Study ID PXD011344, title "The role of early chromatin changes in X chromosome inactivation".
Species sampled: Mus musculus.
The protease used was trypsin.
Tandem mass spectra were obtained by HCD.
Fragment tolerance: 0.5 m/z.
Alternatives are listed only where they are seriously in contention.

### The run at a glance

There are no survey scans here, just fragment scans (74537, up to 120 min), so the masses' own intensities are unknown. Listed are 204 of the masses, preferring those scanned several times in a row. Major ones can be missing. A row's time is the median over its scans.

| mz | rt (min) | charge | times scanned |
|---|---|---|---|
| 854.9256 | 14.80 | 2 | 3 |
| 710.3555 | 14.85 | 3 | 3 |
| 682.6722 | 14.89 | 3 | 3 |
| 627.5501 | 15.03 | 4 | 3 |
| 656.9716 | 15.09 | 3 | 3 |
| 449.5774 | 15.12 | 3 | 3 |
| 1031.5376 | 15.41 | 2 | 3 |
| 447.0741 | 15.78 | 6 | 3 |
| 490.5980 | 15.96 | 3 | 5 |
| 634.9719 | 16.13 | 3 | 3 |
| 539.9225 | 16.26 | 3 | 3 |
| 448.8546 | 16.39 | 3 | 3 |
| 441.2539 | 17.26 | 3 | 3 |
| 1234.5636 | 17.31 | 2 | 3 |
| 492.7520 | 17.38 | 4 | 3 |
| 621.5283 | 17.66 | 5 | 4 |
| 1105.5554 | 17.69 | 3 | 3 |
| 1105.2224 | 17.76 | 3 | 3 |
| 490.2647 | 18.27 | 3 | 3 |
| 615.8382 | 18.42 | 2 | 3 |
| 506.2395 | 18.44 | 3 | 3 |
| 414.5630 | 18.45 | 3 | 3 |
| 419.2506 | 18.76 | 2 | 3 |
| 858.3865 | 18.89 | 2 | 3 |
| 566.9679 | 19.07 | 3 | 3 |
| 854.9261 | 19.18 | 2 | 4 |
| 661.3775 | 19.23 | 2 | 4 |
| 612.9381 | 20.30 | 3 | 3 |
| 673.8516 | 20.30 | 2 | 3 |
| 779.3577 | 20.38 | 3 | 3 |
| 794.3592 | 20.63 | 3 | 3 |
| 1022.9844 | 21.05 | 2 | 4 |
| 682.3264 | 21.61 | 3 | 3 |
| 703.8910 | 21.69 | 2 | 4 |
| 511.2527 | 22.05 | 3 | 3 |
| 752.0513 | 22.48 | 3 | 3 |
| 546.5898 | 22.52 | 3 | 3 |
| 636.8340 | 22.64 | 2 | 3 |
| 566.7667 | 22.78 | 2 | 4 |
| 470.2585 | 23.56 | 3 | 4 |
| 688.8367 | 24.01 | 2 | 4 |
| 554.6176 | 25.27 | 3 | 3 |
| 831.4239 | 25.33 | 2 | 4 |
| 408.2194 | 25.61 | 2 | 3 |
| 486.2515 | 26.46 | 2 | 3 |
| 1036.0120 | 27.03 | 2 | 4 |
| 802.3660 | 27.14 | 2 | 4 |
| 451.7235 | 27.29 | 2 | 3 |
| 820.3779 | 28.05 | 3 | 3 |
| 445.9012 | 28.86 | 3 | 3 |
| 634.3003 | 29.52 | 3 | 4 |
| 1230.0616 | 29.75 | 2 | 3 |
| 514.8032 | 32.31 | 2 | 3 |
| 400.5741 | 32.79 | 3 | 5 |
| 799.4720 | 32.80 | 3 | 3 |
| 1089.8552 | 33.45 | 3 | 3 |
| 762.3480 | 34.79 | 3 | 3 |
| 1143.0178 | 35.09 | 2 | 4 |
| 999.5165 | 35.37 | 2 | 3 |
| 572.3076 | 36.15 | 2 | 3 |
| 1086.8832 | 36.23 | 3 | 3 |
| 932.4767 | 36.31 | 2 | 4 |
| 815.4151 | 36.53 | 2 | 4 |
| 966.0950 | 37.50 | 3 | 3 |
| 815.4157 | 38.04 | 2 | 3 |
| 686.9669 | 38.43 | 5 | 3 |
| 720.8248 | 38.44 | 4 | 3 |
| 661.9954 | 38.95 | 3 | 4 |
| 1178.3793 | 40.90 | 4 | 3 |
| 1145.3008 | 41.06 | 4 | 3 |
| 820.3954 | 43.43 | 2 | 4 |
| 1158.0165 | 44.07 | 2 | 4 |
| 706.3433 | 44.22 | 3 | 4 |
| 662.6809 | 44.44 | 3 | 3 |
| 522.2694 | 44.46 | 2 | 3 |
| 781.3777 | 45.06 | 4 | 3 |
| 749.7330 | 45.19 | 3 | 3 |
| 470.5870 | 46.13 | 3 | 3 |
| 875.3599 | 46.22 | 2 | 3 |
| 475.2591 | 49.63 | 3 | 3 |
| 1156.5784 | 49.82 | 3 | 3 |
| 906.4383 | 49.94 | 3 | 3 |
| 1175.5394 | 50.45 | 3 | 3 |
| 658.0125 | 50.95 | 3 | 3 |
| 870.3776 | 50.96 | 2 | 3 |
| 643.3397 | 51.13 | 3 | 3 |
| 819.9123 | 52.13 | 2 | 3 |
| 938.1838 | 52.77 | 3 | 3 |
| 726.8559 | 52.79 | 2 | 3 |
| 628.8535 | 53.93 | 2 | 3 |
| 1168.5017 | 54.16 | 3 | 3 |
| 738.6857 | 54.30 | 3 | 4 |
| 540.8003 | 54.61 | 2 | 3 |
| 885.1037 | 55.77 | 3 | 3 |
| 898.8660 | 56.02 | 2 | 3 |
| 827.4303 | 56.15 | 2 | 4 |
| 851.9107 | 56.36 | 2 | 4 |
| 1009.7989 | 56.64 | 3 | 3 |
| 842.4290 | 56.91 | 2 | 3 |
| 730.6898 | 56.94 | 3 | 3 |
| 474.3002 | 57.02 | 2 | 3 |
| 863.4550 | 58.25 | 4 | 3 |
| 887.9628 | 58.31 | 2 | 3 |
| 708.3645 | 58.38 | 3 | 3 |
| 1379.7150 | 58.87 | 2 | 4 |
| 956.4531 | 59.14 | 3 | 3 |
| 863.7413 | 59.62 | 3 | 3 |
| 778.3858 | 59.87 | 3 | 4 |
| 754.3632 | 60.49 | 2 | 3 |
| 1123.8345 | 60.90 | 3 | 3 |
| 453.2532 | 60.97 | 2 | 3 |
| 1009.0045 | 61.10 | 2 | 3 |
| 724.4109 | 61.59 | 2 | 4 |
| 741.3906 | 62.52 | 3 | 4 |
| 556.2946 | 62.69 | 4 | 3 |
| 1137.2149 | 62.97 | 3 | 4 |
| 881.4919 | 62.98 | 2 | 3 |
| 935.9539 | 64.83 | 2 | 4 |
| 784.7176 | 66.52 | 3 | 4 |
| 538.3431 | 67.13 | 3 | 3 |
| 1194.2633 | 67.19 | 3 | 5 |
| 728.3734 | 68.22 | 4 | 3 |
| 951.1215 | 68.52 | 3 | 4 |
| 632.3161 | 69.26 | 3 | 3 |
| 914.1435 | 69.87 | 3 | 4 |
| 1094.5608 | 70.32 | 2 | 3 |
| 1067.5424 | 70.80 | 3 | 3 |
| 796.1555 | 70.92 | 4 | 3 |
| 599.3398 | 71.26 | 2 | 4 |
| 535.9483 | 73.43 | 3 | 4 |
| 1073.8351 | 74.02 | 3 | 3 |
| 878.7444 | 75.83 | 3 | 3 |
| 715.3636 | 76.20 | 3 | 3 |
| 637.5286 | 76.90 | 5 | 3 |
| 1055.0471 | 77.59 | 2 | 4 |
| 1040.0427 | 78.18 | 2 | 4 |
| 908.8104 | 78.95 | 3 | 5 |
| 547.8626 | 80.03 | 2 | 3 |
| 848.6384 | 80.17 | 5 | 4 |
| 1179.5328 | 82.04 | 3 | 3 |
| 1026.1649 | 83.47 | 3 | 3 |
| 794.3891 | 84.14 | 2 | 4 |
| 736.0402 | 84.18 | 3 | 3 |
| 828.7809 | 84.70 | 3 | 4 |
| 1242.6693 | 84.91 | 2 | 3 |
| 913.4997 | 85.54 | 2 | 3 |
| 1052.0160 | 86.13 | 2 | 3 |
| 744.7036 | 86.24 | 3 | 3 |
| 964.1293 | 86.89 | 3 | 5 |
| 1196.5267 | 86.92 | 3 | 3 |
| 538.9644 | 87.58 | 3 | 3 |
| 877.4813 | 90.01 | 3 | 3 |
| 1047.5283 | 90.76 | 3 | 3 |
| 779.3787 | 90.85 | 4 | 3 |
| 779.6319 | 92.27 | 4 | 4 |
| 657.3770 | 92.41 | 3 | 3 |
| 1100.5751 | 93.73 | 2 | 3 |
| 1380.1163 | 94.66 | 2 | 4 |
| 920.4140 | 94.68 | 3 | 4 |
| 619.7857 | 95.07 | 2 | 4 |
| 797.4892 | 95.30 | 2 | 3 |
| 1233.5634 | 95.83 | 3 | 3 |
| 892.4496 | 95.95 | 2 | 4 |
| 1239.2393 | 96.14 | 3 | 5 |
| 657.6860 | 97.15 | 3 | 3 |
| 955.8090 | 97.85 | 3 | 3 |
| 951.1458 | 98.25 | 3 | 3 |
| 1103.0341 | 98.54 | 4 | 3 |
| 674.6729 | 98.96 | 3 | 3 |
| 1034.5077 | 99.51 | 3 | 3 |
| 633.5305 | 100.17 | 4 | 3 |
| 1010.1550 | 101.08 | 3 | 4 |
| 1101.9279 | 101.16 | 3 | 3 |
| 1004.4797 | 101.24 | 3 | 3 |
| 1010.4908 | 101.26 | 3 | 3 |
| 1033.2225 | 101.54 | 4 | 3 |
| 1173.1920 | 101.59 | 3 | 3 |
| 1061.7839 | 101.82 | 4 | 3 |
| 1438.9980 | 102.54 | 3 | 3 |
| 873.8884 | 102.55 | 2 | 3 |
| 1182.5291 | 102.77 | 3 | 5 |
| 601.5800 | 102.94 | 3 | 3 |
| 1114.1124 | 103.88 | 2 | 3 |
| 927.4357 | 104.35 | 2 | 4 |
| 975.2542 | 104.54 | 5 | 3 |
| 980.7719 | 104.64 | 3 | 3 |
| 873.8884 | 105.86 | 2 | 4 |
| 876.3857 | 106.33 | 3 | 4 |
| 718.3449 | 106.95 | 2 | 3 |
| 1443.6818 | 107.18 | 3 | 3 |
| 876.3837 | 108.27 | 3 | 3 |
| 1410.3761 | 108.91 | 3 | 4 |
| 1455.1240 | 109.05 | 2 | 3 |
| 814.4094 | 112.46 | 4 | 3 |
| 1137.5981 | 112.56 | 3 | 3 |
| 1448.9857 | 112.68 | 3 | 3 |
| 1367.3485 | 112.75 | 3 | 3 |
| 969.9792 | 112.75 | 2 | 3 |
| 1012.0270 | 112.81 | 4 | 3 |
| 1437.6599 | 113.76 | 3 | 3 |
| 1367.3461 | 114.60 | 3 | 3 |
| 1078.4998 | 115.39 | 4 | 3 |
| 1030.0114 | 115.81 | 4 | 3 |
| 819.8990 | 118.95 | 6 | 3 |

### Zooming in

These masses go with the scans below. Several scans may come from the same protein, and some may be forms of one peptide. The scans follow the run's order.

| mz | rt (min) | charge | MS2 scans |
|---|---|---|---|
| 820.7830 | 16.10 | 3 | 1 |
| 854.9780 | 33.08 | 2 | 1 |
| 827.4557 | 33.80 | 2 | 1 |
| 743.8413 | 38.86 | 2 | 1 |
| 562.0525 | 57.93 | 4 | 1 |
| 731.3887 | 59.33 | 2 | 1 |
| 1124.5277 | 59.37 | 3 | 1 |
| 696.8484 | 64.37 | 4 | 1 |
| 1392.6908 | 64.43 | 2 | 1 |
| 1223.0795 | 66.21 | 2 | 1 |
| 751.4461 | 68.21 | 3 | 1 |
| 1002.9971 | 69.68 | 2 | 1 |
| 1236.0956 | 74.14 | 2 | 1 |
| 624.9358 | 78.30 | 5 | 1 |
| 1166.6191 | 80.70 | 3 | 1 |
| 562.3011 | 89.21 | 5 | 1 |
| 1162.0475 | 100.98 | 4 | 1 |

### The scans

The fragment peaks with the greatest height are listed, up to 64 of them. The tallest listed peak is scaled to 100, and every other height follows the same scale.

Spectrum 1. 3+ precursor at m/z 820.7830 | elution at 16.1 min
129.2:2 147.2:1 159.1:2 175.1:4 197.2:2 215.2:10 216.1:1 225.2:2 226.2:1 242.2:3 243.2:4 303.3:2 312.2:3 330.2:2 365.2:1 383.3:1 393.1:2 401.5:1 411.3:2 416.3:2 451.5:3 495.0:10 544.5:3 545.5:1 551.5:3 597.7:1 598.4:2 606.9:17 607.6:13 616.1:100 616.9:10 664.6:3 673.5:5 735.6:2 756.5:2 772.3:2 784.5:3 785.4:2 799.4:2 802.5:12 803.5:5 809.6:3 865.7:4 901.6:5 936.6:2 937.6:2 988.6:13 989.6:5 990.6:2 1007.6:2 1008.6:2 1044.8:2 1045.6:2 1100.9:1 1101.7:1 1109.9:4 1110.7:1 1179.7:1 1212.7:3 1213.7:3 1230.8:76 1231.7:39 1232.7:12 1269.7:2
Labelled peaks: -
What it could be: no reliable match

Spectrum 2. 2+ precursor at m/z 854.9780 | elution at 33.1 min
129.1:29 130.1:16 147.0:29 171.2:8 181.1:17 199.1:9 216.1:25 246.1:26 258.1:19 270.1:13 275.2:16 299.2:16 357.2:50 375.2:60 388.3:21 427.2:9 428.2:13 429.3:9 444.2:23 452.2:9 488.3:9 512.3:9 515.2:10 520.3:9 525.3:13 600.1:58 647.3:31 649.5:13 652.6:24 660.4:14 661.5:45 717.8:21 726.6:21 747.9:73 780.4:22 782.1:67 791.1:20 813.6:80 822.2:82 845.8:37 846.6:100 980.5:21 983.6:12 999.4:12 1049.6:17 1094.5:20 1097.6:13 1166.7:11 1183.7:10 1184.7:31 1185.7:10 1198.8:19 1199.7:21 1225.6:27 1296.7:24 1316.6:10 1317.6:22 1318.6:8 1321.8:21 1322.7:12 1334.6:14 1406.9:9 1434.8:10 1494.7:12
Labelled peaks:
ion	m/z
y(1) +K	147.0
y(2) +Q	275.2
y(3) +L	388.3
y(4) +H	525.3
y(6) +NS	726.6
y(9) +PLL	1049.6
y(11) +ER	1334.6
b(3) +NLF	375.2
b(5) +ER	660.4
b(8) +PLL	983.6
b(9) +N	1097.6
b(10) +S	1184.7
b(11) +H	1321.8
b(11)^2	661.5
b(12) +L	1434.8
b(13)^2 +Q	782.1
y(1)-H2O	129.1
y(2)-NH3	258.1
b(3)-H2O	357.2
b(10)-H2O	1166.7
precursor-H2O^2	845.8
b(10) iso1	1185.7
b(11) iso1	1322.7
What it could be:
1. NLFERPLLNSHLQK [99%]
Source protein: RecQ-like DNA helicase BLM (Blm, O88700)

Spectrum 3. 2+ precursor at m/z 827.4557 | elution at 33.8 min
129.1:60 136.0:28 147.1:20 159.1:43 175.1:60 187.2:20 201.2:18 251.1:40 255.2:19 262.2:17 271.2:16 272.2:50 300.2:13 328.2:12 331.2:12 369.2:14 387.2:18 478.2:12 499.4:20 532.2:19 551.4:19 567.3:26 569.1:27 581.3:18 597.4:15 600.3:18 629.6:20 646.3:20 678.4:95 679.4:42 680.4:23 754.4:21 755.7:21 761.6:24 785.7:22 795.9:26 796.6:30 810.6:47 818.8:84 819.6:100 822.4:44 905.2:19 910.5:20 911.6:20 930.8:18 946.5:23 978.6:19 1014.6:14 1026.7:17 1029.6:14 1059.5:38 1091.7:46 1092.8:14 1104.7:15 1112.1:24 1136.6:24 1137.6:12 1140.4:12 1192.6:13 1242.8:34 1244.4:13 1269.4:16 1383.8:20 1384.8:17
Labelled peaks:
ion	m/z
y(1) +R	175.1
y(9)	946.5
y(10) +L	1059.5
y(14)	1383.8
b(2) +NR	271.2
b(3) +G	328.2
b(10)	978.6
b(12) +TI	1192.6
a(3)	300.2
a(6)	567.3
precursor-H2O^2	818.8
y(14) iso1	1384.8
What it could be:
1. NRGGPILGNVTISAER [90%]
Source protein: Mitotic-spindle organizing protein 2 (Mzt2, Q9CQ25)

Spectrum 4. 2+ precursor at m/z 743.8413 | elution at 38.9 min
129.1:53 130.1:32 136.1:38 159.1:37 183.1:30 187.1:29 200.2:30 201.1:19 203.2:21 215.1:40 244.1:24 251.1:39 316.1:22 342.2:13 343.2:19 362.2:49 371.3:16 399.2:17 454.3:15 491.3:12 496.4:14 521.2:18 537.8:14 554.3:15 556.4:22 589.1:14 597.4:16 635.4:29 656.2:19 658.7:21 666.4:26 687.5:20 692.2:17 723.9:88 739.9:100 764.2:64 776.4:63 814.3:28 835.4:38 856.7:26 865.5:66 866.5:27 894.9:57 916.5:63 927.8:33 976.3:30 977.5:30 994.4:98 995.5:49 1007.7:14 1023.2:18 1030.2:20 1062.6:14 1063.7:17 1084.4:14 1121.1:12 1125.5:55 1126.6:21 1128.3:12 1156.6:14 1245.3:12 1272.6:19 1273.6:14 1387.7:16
Labelled peaks:
ion	m/z
y(5)	521.2
y(6) +N	635.4
y(7) +E	764.2
y(8) +T	865.5
y(9) +E	994.4
y(10) +M	1125.5
y(11) +F	1272.6
y(12) +D	1387.7
b(2) +VD	215.1
b(3) +F	362.2
y(1)-H2O	129.1
a(2)	187.1
y(8) iso1	866.5
y(9) iso1	995.5
y(10) iso1	1126.6
y(11) iso1	1273.6
What it could be:
1. VDFMETENSSSIK [99%]
Source protein: RecQ-like DNA helicase BLM (Blm, O88700)

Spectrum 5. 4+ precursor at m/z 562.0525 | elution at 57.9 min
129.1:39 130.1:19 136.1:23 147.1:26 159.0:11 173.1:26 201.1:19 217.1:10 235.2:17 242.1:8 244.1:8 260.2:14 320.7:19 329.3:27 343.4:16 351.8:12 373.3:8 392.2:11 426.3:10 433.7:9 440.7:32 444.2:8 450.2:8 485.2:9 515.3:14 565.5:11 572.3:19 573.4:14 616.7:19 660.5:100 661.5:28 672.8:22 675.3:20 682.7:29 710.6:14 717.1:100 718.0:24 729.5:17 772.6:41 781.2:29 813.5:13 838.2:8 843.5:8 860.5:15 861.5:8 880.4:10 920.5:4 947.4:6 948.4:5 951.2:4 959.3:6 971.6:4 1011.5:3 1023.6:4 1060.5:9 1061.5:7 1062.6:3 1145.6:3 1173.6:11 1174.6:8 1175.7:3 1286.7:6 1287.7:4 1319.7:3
Labelled peaks:
ion	m/z
y(1) +K	147.1
y(2) +L	260.2
y(3) +L	373.3
y(7)^2	450.2
y(9)^2 +TE	565.5
y(10)^2 +C	616.7
y(11) +S	1319.7
y(11)^2	660.5
y(11)^3	440.7
y(12)^2 +L	717.1
y(13)^2 +Q	781.2
y(16)^2 +DQL	959.3
y(17)^3 +K	682.7
b(2) +AE	201.1
b(3) +K	329.3
b(4) +D	444.2
b(5) +Q	572.3
b(6)^2 +L	343.4
b(7) +Q	813.5
y(1)-H2O	129.1
y(2)-H2O	242.1
y(8)-NH3	1011.5
b(4)-H2O	426.3
a(2)	173.1
What it could be:
1. AEKDQLQLSCTELRQELLK [99%]
Source protein: Cytospin-B (Specc1, Q5SXY1)

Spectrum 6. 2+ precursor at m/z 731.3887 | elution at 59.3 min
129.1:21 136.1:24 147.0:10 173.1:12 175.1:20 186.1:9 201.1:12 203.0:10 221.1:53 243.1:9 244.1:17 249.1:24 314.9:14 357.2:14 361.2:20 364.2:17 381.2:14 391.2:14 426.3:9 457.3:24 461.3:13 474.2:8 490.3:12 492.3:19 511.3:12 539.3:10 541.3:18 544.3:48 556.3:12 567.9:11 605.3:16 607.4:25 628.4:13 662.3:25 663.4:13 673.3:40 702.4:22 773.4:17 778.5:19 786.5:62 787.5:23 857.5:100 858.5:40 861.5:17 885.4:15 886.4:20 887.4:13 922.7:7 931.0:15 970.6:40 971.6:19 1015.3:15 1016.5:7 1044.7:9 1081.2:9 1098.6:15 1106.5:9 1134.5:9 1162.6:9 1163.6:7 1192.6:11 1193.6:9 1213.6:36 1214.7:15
Labelled peaks:
ion	m/z
y(1) +R	175.1
y(4) +PKG	457.3
y(5) +S	544.3
y(6) +E	673.3
y(7) +L	786.5
y(8) +A	857.5
y(9) +L	970.6
y(10) +Q	1098.6
y(11) +D	1213.6
b(2) +TF	249.1
b(3) +D	364.2
b(4) +Q	492.3
b(5) +L	605.3
b(4)-H2O	474.2
a(2)	221.1
y(7) iso1	787.5
y(8) iso1	858.5
y(9) iso1	971.6
y(11) iso1	1214.7
What it could be:
1. TFDQLALESPKGR [99%]
Source protein: Large ribosomal subunit protein eL18 (Rpl18, P35980)

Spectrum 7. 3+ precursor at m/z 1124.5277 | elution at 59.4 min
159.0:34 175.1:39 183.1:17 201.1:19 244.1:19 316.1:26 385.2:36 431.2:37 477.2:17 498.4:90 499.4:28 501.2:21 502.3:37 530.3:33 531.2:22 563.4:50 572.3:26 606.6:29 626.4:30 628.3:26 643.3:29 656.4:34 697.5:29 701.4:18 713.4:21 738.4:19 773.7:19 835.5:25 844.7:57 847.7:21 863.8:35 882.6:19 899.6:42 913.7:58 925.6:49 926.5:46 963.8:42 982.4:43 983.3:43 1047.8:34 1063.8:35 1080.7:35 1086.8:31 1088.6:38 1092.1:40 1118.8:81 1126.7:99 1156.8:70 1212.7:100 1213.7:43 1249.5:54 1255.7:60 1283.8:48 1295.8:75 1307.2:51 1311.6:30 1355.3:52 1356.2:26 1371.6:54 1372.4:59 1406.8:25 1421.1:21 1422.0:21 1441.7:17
Labelled peaks:
ion	m/z
y(1) +R	175.1
y(4) +PLI	498.4
y(5) +Q	626.4
y(6) +A	697.5
y(8) +SD	899.6
y(10)^2 +PE	563.4
y(11) +S	1212.7
y(12) +A	1283.8
y(14) +GT	1441.7
y(18)^2	913.7
b(5)	656.4
b(9)	1088.6
b(21)^2	1080.7
y(8)-NH3	882.6
precursor-H2O^3	1118.8
immonium W	159.0
y(4) iso1	499.4
y(11) iso1	1213.7
What it could be:
1. ERWALSTEDANASDPSAEGTASPESDAQPLIR [90%]
Source protein: Cytospin-B (Specc1, Q5SXY1)

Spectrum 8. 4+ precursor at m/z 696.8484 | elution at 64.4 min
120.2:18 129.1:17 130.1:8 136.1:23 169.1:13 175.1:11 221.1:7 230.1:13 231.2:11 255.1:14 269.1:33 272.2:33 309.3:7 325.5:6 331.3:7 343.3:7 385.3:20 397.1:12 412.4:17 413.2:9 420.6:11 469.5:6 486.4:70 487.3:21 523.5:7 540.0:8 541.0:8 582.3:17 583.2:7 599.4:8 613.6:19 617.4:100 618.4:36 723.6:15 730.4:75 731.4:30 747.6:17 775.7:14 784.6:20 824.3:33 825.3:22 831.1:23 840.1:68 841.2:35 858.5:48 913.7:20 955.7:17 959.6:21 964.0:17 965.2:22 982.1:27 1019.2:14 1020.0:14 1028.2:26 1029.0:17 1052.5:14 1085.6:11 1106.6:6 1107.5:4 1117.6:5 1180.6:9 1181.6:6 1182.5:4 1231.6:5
Labelled peaks:
ion	m/z
y(1) +R	175.1
y(2) +P	272.2
y(3) +L	385.3
y(4) +T	486.4
y(5) +M	617.4
y(5)^2	309.3
y(6) +L	730.4
y(7) +Q	858.5
y(8) +T	959.6
y(9) +F	1106.6
b(2) +MH	269.1
b(3) +Q	397.1
b(5) +GQ	582.3
b(7) +LE	824.3
b(8)^2 +I	469.5
b(9) +D	1052.5
b(10) +K	1180.6
b(13)^2 +SPE	747.6
b(14)^2 +G	775.7
b(15)^2 +Q	840.1
b(16)^2 +F	913.7
b(17)^2 +T	964.0
b(18)^2 +Q	1028.2
b(19)^3 +L	723.6
y(2)-NH3	255.1
y(5)-H2O	599.4
b(15)-H2O^2	831.1
b(18)-H2O^2	1019.2
immonium F	120.2
y(4) iso1	487.3
b(5) iso1	583.2
y(5) iso1	618.4
y(6) iso1	731.4
b(7) iso1	825.3
y(9) iso1	1107.5
b(10) iso1	1181.6
What it could be:
1. MHQGQLEIDKSPEGQFTQLMTLPR [99%]
Source protein: Phosphatidate cytidylyltransferase, mitochondrial (Tamm41, Q3TUH1)

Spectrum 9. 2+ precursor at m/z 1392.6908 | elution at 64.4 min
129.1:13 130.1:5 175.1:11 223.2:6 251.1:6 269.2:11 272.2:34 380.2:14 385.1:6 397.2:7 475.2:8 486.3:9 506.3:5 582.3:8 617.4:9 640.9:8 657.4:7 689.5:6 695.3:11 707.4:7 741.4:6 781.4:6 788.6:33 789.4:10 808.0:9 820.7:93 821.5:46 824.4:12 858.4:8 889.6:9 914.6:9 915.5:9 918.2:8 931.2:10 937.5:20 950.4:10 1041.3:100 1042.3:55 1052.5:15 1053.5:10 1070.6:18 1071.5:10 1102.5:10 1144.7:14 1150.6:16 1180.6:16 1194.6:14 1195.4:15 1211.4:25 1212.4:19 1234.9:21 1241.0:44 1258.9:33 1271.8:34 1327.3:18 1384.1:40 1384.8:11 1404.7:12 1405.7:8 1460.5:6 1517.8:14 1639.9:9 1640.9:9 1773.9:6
Same neutral mass as scan 8, at another charge and at about the same time. The peaks in common include scan 8's b(7), b(9), b(10), y(1), y(2), y(4), y(5) and y(7).
Labelled peaks:
ion	m/z
y(1) +R	175.1
y(2) +P	272.2
y(4) +TL	486.3
y(5) +M	617.4
y(7) +QL	858.4
y(10) +QFT	1234.9
y(13) +PEG	1517.8
y(21)^2	1194.6
y(22)^2 +Q	1258.9
y(23)^2 +H	1327.3
b(2) +MH	269.2
b(3) +Q	397.2
b(5) +GQ	582.3
b(6) +L	695.3
b(7) +E	824.4
b(8) +I	937.5
b(9) +D	1052.5
b(10) +K	1180.6
b(2)-H2O	251.1
b(3)-NH3	380.2
precursor-H2O^2	1384.1
b(9) iso1	1053.5
What it could be:
1. MHQGQLEIDKSPEGQFTQLMTLPR [99%]
Source protein: Phosphatidate cytidylyltransferase, mitochondrial (Tamm41, Q3TUH1)

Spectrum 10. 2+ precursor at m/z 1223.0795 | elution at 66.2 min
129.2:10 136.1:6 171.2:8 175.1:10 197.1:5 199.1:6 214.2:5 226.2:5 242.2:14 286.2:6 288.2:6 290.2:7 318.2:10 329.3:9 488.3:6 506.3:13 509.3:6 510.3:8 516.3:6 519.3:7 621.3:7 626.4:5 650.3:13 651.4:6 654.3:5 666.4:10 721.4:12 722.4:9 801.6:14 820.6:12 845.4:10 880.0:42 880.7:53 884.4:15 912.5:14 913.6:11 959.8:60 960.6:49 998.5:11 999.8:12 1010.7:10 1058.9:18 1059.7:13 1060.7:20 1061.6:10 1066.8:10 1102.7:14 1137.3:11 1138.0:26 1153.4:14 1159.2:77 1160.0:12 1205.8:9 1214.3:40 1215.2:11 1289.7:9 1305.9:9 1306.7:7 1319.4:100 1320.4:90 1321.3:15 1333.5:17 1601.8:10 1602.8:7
Labelled peaks:
ion	m/z
y(1) +R	175.1
y(4) +ENT	519.3
y(5) +M	650.3
y(6) +A	721.4
y(7) +Y	884.4
y(10) +YQ[+0.9840]L	1289.7
y(13) +PSQ	1601.8
y(13)^2	801.6
y(16)^2 +PGY	959.8
y(18)^2 +PT	1058.9
y(19)^2 +S	1102.7
y(20)^2 +L	1159.2
b(2) +QL	242.2
b(3) +S	329.3
b(12)	1319.4
b(5)-H2O	509.3
b(5)-NH3	510.3
a(2)	214.2
y(17)^2 or b(10)-H2O	1010.7
precursor-H2O^2	1214.3
immonium Y	136.1
y(5) iso1	651.4
b(12) iso1	1320.4
y(13) iso1	1602.8
What it could be:
1. QLSPTPGYPSQYQ[+0.9840]LYAMENTR [70%]
2. QLSPTPGYPSQ[+0.9840]YQLYAMENTR [15%]
3. anything else [15%]
Source protein: Nuclear receptor corepressor 1 (Ncor1, Q60974)

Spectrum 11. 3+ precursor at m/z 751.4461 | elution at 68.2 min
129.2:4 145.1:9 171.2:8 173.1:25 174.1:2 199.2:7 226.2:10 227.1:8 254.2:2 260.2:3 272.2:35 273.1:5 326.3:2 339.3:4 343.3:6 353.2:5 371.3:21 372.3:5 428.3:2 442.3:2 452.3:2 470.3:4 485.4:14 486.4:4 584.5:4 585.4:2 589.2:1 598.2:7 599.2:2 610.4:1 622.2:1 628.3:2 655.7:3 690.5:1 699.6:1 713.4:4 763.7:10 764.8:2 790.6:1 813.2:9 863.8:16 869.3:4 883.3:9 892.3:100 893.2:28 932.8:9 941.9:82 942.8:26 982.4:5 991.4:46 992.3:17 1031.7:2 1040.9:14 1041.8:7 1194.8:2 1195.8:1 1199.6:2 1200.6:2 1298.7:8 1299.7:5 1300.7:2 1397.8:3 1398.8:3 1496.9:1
Labelled peaks:
ion	m/z
y(2) +LK	260.2
y(4) +PK	485.4
y(5) +V	584.5
y(6) +E	713.4
y(10)	1194.8
y(10)^2	598.2
y(11)^2 +D	655.7
y(13)^2 +TD	763.7
y(14)^2 +V	813.2
y(15)^2 +T	863.8
y(16)^2 +G	892.3
y(17)^2 +V	941.9
y(18)^2 +V	991.4
y(19)^2 +V	1040.9
b(2) +TA	173.1
b(3) +V	272.2
b(4) +V	371.3
b(5) +V	470.3
b(7) +GT	628.3
y(1)-H2O	129.2
y(16)-H2O^2	883.3
b(3)-H2O	254.2
b(4)-H2O	353.2
b(5)-H2O	452.3
a(2)	145.1
a(4)	343.3
b(18)^2 or y(17)-H2O^2	932.8
b(4) iso1	372.3
y(4) iso1	486.4
y(5) iso1	585.4
y(10) iso1	1195.8
What it could be:
1. TAVVVGTVTDDVRILEVPKLK [99%]
Source protein: Large ribosomal subunit protein eL18 (Rpl18, P35980)

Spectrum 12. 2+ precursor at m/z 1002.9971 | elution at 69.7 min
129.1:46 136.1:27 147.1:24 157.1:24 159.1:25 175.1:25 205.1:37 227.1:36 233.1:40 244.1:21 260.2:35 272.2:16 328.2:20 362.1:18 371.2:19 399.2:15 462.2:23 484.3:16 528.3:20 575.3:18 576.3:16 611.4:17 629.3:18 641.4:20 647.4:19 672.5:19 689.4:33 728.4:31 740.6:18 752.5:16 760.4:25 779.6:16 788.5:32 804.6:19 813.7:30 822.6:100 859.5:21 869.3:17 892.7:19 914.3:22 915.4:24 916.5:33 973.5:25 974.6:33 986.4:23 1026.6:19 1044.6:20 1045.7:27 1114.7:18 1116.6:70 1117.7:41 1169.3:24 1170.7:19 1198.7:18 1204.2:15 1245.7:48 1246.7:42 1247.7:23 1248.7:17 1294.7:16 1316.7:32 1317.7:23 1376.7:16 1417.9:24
Labelled peaks:
ion	m/z
y(1) +K	147.1
y(2) +L	260.2
y(4) +SD	462.2
y(5) +L	575.3
y(6) +N	689.4
y(7) +V	788.5
y(8) +Q	916.5
y(10) +LS	1116.6
y(11) +E	1245.7
y(12) +A	1316.7
y(13) +T	1417.9
y(15)^2 +PE	822.6
b(2) +TM	233.1
b(3) +E	362.1
b(7)	760.4
y(1)-H2O	129.1
y(6)-NH3	672.5
a(2)	205.1
y(10) iso1	1117.7
y(11) iso1	1246.7
y(12) iso1	1317.7
What it could be:
1. TMEPETAELSQVNLSDLK [99%]
Source protein: Histone-lysine N-methyltransferase, H3 lysine-36 specific (Nsd1, O88491)

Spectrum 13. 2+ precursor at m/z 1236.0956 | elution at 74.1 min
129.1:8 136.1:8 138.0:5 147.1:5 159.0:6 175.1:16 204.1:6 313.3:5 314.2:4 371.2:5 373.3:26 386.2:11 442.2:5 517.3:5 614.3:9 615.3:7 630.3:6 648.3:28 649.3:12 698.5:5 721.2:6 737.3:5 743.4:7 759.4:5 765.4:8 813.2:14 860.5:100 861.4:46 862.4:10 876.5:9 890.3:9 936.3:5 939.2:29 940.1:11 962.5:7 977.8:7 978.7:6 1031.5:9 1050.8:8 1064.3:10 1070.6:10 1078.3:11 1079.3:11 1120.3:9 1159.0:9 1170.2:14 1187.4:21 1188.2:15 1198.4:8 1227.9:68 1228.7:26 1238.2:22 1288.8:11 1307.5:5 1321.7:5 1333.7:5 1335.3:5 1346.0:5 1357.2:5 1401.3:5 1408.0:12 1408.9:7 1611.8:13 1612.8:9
Labelled peaks:
ion	m/z
y(1) +R	175.1
y(3) +VV	373.3
y(6) +CGD	648.3
y(8) +PD	860.5
b(3) +NRD	386.2
b(5) +VE	614.3
b(6) +E	743.4
b(9) +TLL	1070.6
b(10) +Q	1198.4
b(14)	1611.8
y(6)-H2O	630.3
y(21)-H2O^2	1170.2
y(6) iso1	649.3
y(8) iso1	861.4
b(14) iso1	1612.8
What it could be:
1. NRDVEETLLQVAQDPDCGDVVR [90%]
Source protein: Phosphatidate cytidylyltransferase, mitochondrial (Tamm41, Q3TUH1)

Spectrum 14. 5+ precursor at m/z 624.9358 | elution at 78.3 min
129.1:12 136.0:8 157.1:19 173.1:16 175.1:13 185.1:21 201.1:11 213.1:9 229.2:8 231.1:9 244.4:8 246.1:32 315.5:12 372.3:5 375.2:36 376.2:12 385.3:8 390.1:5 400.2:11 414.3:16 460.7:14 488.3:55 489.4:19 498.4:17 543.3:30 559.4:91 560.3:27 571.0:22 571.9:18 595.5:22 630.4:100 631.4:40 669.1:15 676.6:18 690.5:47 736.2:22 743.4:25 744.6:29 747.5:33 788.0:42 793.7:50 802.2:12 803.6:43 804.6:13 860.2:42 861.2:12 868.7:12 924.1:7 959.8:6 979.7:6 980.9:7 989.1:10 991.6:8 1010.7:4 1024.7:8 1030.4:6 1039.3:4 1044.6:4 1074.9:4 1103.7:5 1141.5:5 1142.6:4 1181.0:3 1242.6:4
Labelled peaks:
ion	m/z
y(1) +R	175.1
y(2) +A	246.1
y(3) +E	375.2
y(4) +L	488.3
y(5) +A	559.4
y(6) +A	630.4
y(7) +L	743.4
y(7)^2	372.3
y(10) +ETA	1044.6
b(5)	543.3
b(7)^2 +FH	414.3
b(10) +AQD	1141.5
b(11) +T	1242.6
b(12)^2 +H	690.5
b(14)^2 +LI	803.6
b(15)^2 +L	860.2
b(16)^2 +K	924.1
b(21)^3	793.7
y(1)-H2O	157.1
y(2)-NH3	229.2
b(17)-H2O^2	979.7
y(3) iso1	376.2
y(4) iso1	489.4
y(5) iso1	560.3
y(6) iso1	631.4
b(10) iso1	1142.6
What it could be:
1. ASRLDFHAQDTHLILKETETALAALEAR [99%]
Source protein: Centrosomal protein of 170 kDa protein B (Cep170b, Q80U49)

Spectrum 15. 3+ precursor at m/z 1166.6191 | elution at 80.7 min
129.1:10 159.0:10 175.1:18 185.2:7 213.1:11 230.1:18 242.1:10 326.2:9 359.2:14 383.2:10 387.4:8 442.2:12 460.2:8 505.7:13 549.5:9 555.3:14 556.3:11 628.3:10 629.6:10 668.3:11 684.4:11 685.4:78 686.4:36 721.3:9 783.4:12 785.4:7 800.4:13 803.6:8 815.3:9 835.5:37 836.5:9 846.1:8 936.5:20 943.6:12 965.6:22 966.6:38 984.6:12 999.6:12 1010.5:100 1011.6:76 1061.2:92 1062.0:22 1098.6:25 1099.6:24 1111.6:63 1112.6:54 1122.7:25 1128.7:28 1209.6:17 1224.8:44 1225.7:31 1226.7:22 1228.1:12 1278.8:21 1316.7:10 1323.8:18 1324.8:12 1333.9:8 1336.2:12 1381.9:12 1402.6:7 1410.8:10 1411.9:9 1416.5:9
Labelled peaks:
ion	m/z
y(1) +R	175.1
y(6)	685.4
y(7) +D	800.4
y(9) +PL	1010.5
y(9)^2	505.7
y(10) +T	1111.6
y(11) +I	1224.8
y(12) +V	1323.8
y(13) +S	1410.8
y(15)^2 +GT	785.4
b(2) +TQ	230.1
b(3) +E	359.2
b(4) +T	460.2
b(9)	1098.6
y(7)-NH3	783.4
b(2)-NH3	213.1
b(4)-H2O	442.2
b(5)-H2O	555.3
b(6)-H2O or y(6)-NH3	668.3
y(9) iso1	1011.6
y(10) iso1	1112.6
y(11) iso1	1225.7
y(12) iso1	1324.8
y(13) iso1	1411.9
What it could be:
1. TQETILQQRPSVFQGTNGTSVITPLDPTAQLR isolated at M+1 [70%]
2. TQETILQQRPSVFQGTN[+0.9840]GTSVITPLDPTAQLR [15%]
3. anything else [15%]
Source protein: Nuclear receptor corepressor 1 (Ncor1, Q60974)

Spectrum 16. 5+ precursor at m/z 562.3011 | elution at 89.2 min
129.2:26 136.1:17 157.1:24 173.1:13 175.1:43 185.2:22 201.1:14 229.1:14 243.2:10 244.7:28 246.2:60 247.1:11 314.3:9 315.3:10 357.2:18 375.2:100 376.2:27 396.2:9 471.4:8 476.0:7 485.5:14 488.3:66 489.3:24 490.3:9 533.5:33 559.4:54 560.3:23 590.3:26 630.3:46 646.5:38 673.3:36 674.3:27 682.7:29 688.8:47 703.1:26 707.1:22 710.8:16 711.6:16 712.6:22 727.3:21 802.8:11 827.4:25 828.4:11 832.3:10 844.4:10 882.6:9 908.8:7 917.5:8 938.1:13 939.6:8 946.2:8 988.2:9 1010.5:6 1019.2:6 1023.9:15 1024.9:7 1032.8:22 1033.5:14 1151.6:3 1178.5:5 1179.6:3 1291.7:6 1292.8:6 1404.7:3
Labelled peaks:
ion	m/z
y(1) +R	175.1
y(2) +A	246.2
y(3) +E	375.2
y(4) +L	488.3
y(4)^2	244.7
y(5) +A	559.4
y(6) +A	630.3
b(2) +LD	229.1
b(7)	827.4
b(9)^2 +TH	533.5
b(10) +L	1178.5
b(11) +I	1291.7
b(11)^2	646.5
b(12) +L	1404.7
b(12)^2	703.1
b(18)^2	1032.8
b(18)^3	688.8
y(1)-H2O	157.1
b(17)-H2O^2	988.2
a(2)	201.1
y(4) iso1	489.3
y(5) iso1	560.3
b(7) iso1	828.4
b(10) iso1	1179.6
What it could be:
1. LDFHAQDTHLILKETETALAALEAR isolated at M+1 [99%]
Source protein: Centrosomal protein of 170 kDa protein B (Cep170b, Q80U49)

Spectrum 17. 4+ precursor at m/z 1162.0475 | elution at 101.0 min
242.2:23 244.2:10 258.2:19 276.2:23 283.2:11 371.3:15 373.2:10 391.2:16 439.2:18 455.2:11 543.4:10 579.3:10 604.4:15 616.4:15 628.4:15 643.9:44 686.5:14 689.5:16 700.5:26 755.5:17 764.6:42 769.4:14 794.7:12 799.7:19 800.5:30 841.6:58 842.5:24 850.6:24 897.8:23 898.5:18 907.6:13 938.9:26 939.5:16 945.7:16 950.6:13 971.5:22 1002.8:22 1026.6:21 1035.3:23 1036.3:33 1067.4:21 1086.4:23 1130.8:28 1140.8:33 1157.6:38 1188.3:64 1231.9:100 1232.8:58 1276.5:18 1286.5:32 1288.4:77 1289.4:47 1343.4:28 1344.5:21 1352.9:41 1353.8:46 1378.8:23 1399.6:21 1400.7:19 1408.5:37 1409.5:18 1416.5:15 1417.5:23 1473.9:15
Labelled peaks:
ion	m/z
y(2) +EK	276.2
y(3) +D	391.2
y(17)^2	1002.8
y(19)^2 +QQ	1130.8
y(20)^2 +D	1188.3
y(21)^2 +S	1231.9
y(22)^2 +L	1288.4
y(23)^2 +E	1352.9
y(24)^2 +Q	1416.5
b(6)	769.4
b(10)^2	579.3
b(11) +E	1286.5
b(11)^2	643.9
b(12) +L	1399.6
b(12)^2	700.5
b(13)^2 +Q	764.6
b(15)^2 +AT	850.6
y(2)-H2O	258.2
y(3)-H2O	373.2
b(12) iso1	1400.7
What it could be:
1. MEENQHSTAEELQATLQELSDQQQMVQELTAENEKLVDEK isolated at M+1 [70%]
2. MEENQHSTAEELQATLQELSDQQQMVQELTAEN[+0.9840]EKLVDEK [15%]
3. anything else [15%]
Source protein: Cytospin-B (Specc1, Q5SXY1), if the peptide is right

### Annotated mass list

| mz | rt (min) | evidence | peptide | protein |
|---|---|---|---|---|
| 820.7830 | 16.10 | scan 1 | unknown | - |
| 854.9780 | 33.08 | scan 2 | NLFERPLLNSHLQK | Blm |
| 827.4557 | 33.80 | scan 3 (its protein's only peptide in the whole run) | NRGGPILGNVTISAER | Mzt2 (rests on one peptide) |
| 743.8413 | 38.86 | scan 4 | VDFMETENSSSIK | Blm |
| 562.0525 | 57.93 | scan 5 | AEKDQLQLSCTELRQELLK | Specc1 |
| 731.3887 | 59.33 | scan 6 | TFDQLALESPKGR | Rpl18 |
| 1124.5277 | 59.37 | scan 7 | ERWALSTEDANASDPSAEGTASPESDAQPLIR | Specc1 |
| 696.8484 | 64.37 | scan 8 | MHQGQLEIDKSPEGQFTQLMTLPR | Tamm41 |
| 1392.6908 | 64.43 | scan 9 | MHQGQLEIDKSPEGQFTQLMTLPR | Tamm41 |
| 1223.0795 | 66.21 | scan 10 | QLSPTPGYPSQYQ[+0.9840]LYAMENTR (site uncertain) | Ncor1 |
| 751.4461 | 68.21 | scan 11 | TAVVVGTVTDDVRILEVPKLK | Rpl18 |
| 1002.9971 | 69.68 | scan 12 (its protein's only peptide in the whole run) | TMEPETAELSQVNLSDLK | Nsd1 (rests on one peptide) |
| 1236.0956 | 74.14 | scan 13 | NRDVEETLLQVAQDPDCGDVVR | Tamm41 |
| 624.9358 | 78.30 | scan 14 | ASRLDFHAQDTHLILKETETALAALEAR | Cep170b |
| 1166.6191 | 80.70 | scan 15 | TQETILQQRPSVFQGTNGTSVITPLDPTAQLR isolated at M+1 (modification uncertain) | Ncor1 |
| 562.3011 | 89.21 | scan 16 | LDFHAQDTHLILKETETALAALEAR isolated at M+1 | Cep170b |
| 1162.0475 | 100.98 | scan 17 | MEENQHSTAEELQATLQELSDQQQMVQELTAENEKLVDEK isolated at M+1 (uncertain) | Specc1, if the peptide is right |

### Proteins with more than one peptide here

- Scans 2 and 4: 2 peptides of RecQ-like DNA helicase BLM (Blm, O88700). These scans cover residues 490-503 and 1192-1204 of its 1416 residues.
- Scans 5 and 7: 2 peptides of Cytospin-B (Specc1, Q5SXY1). These scans cover residues 195-226 and 589-607 of its 1067 residues. Scan 17 may belong here too.
- Scans 6 and 11: 2 peptides of Large ribosomal subunit protein eL18 (Rpl18, P35980). These scans cover residues 79-99 and 122-134 of its 188 residues.
- Scans 8, 9 and 13: 2 peptides of Phosphatidate cytidylyltransferase, mitochondrial (Tamm41, Q3TUH1). These scans cover residues 230-253 and 269-290 of its 337 residues.
- Scans 10 and 15: 2 peptides of Nuclear receptor corepressor 1 (Ncor1, Q60974). These scans cover residues 1596-1616 and 1779-1810 of its 2453 residues.
- Scans 14 and 16: 2 peptides of Centrosomal protein of 170 kDa protein B (Cep170b, Q80U49). These scans cover residues 894-921 of its 1574 residues.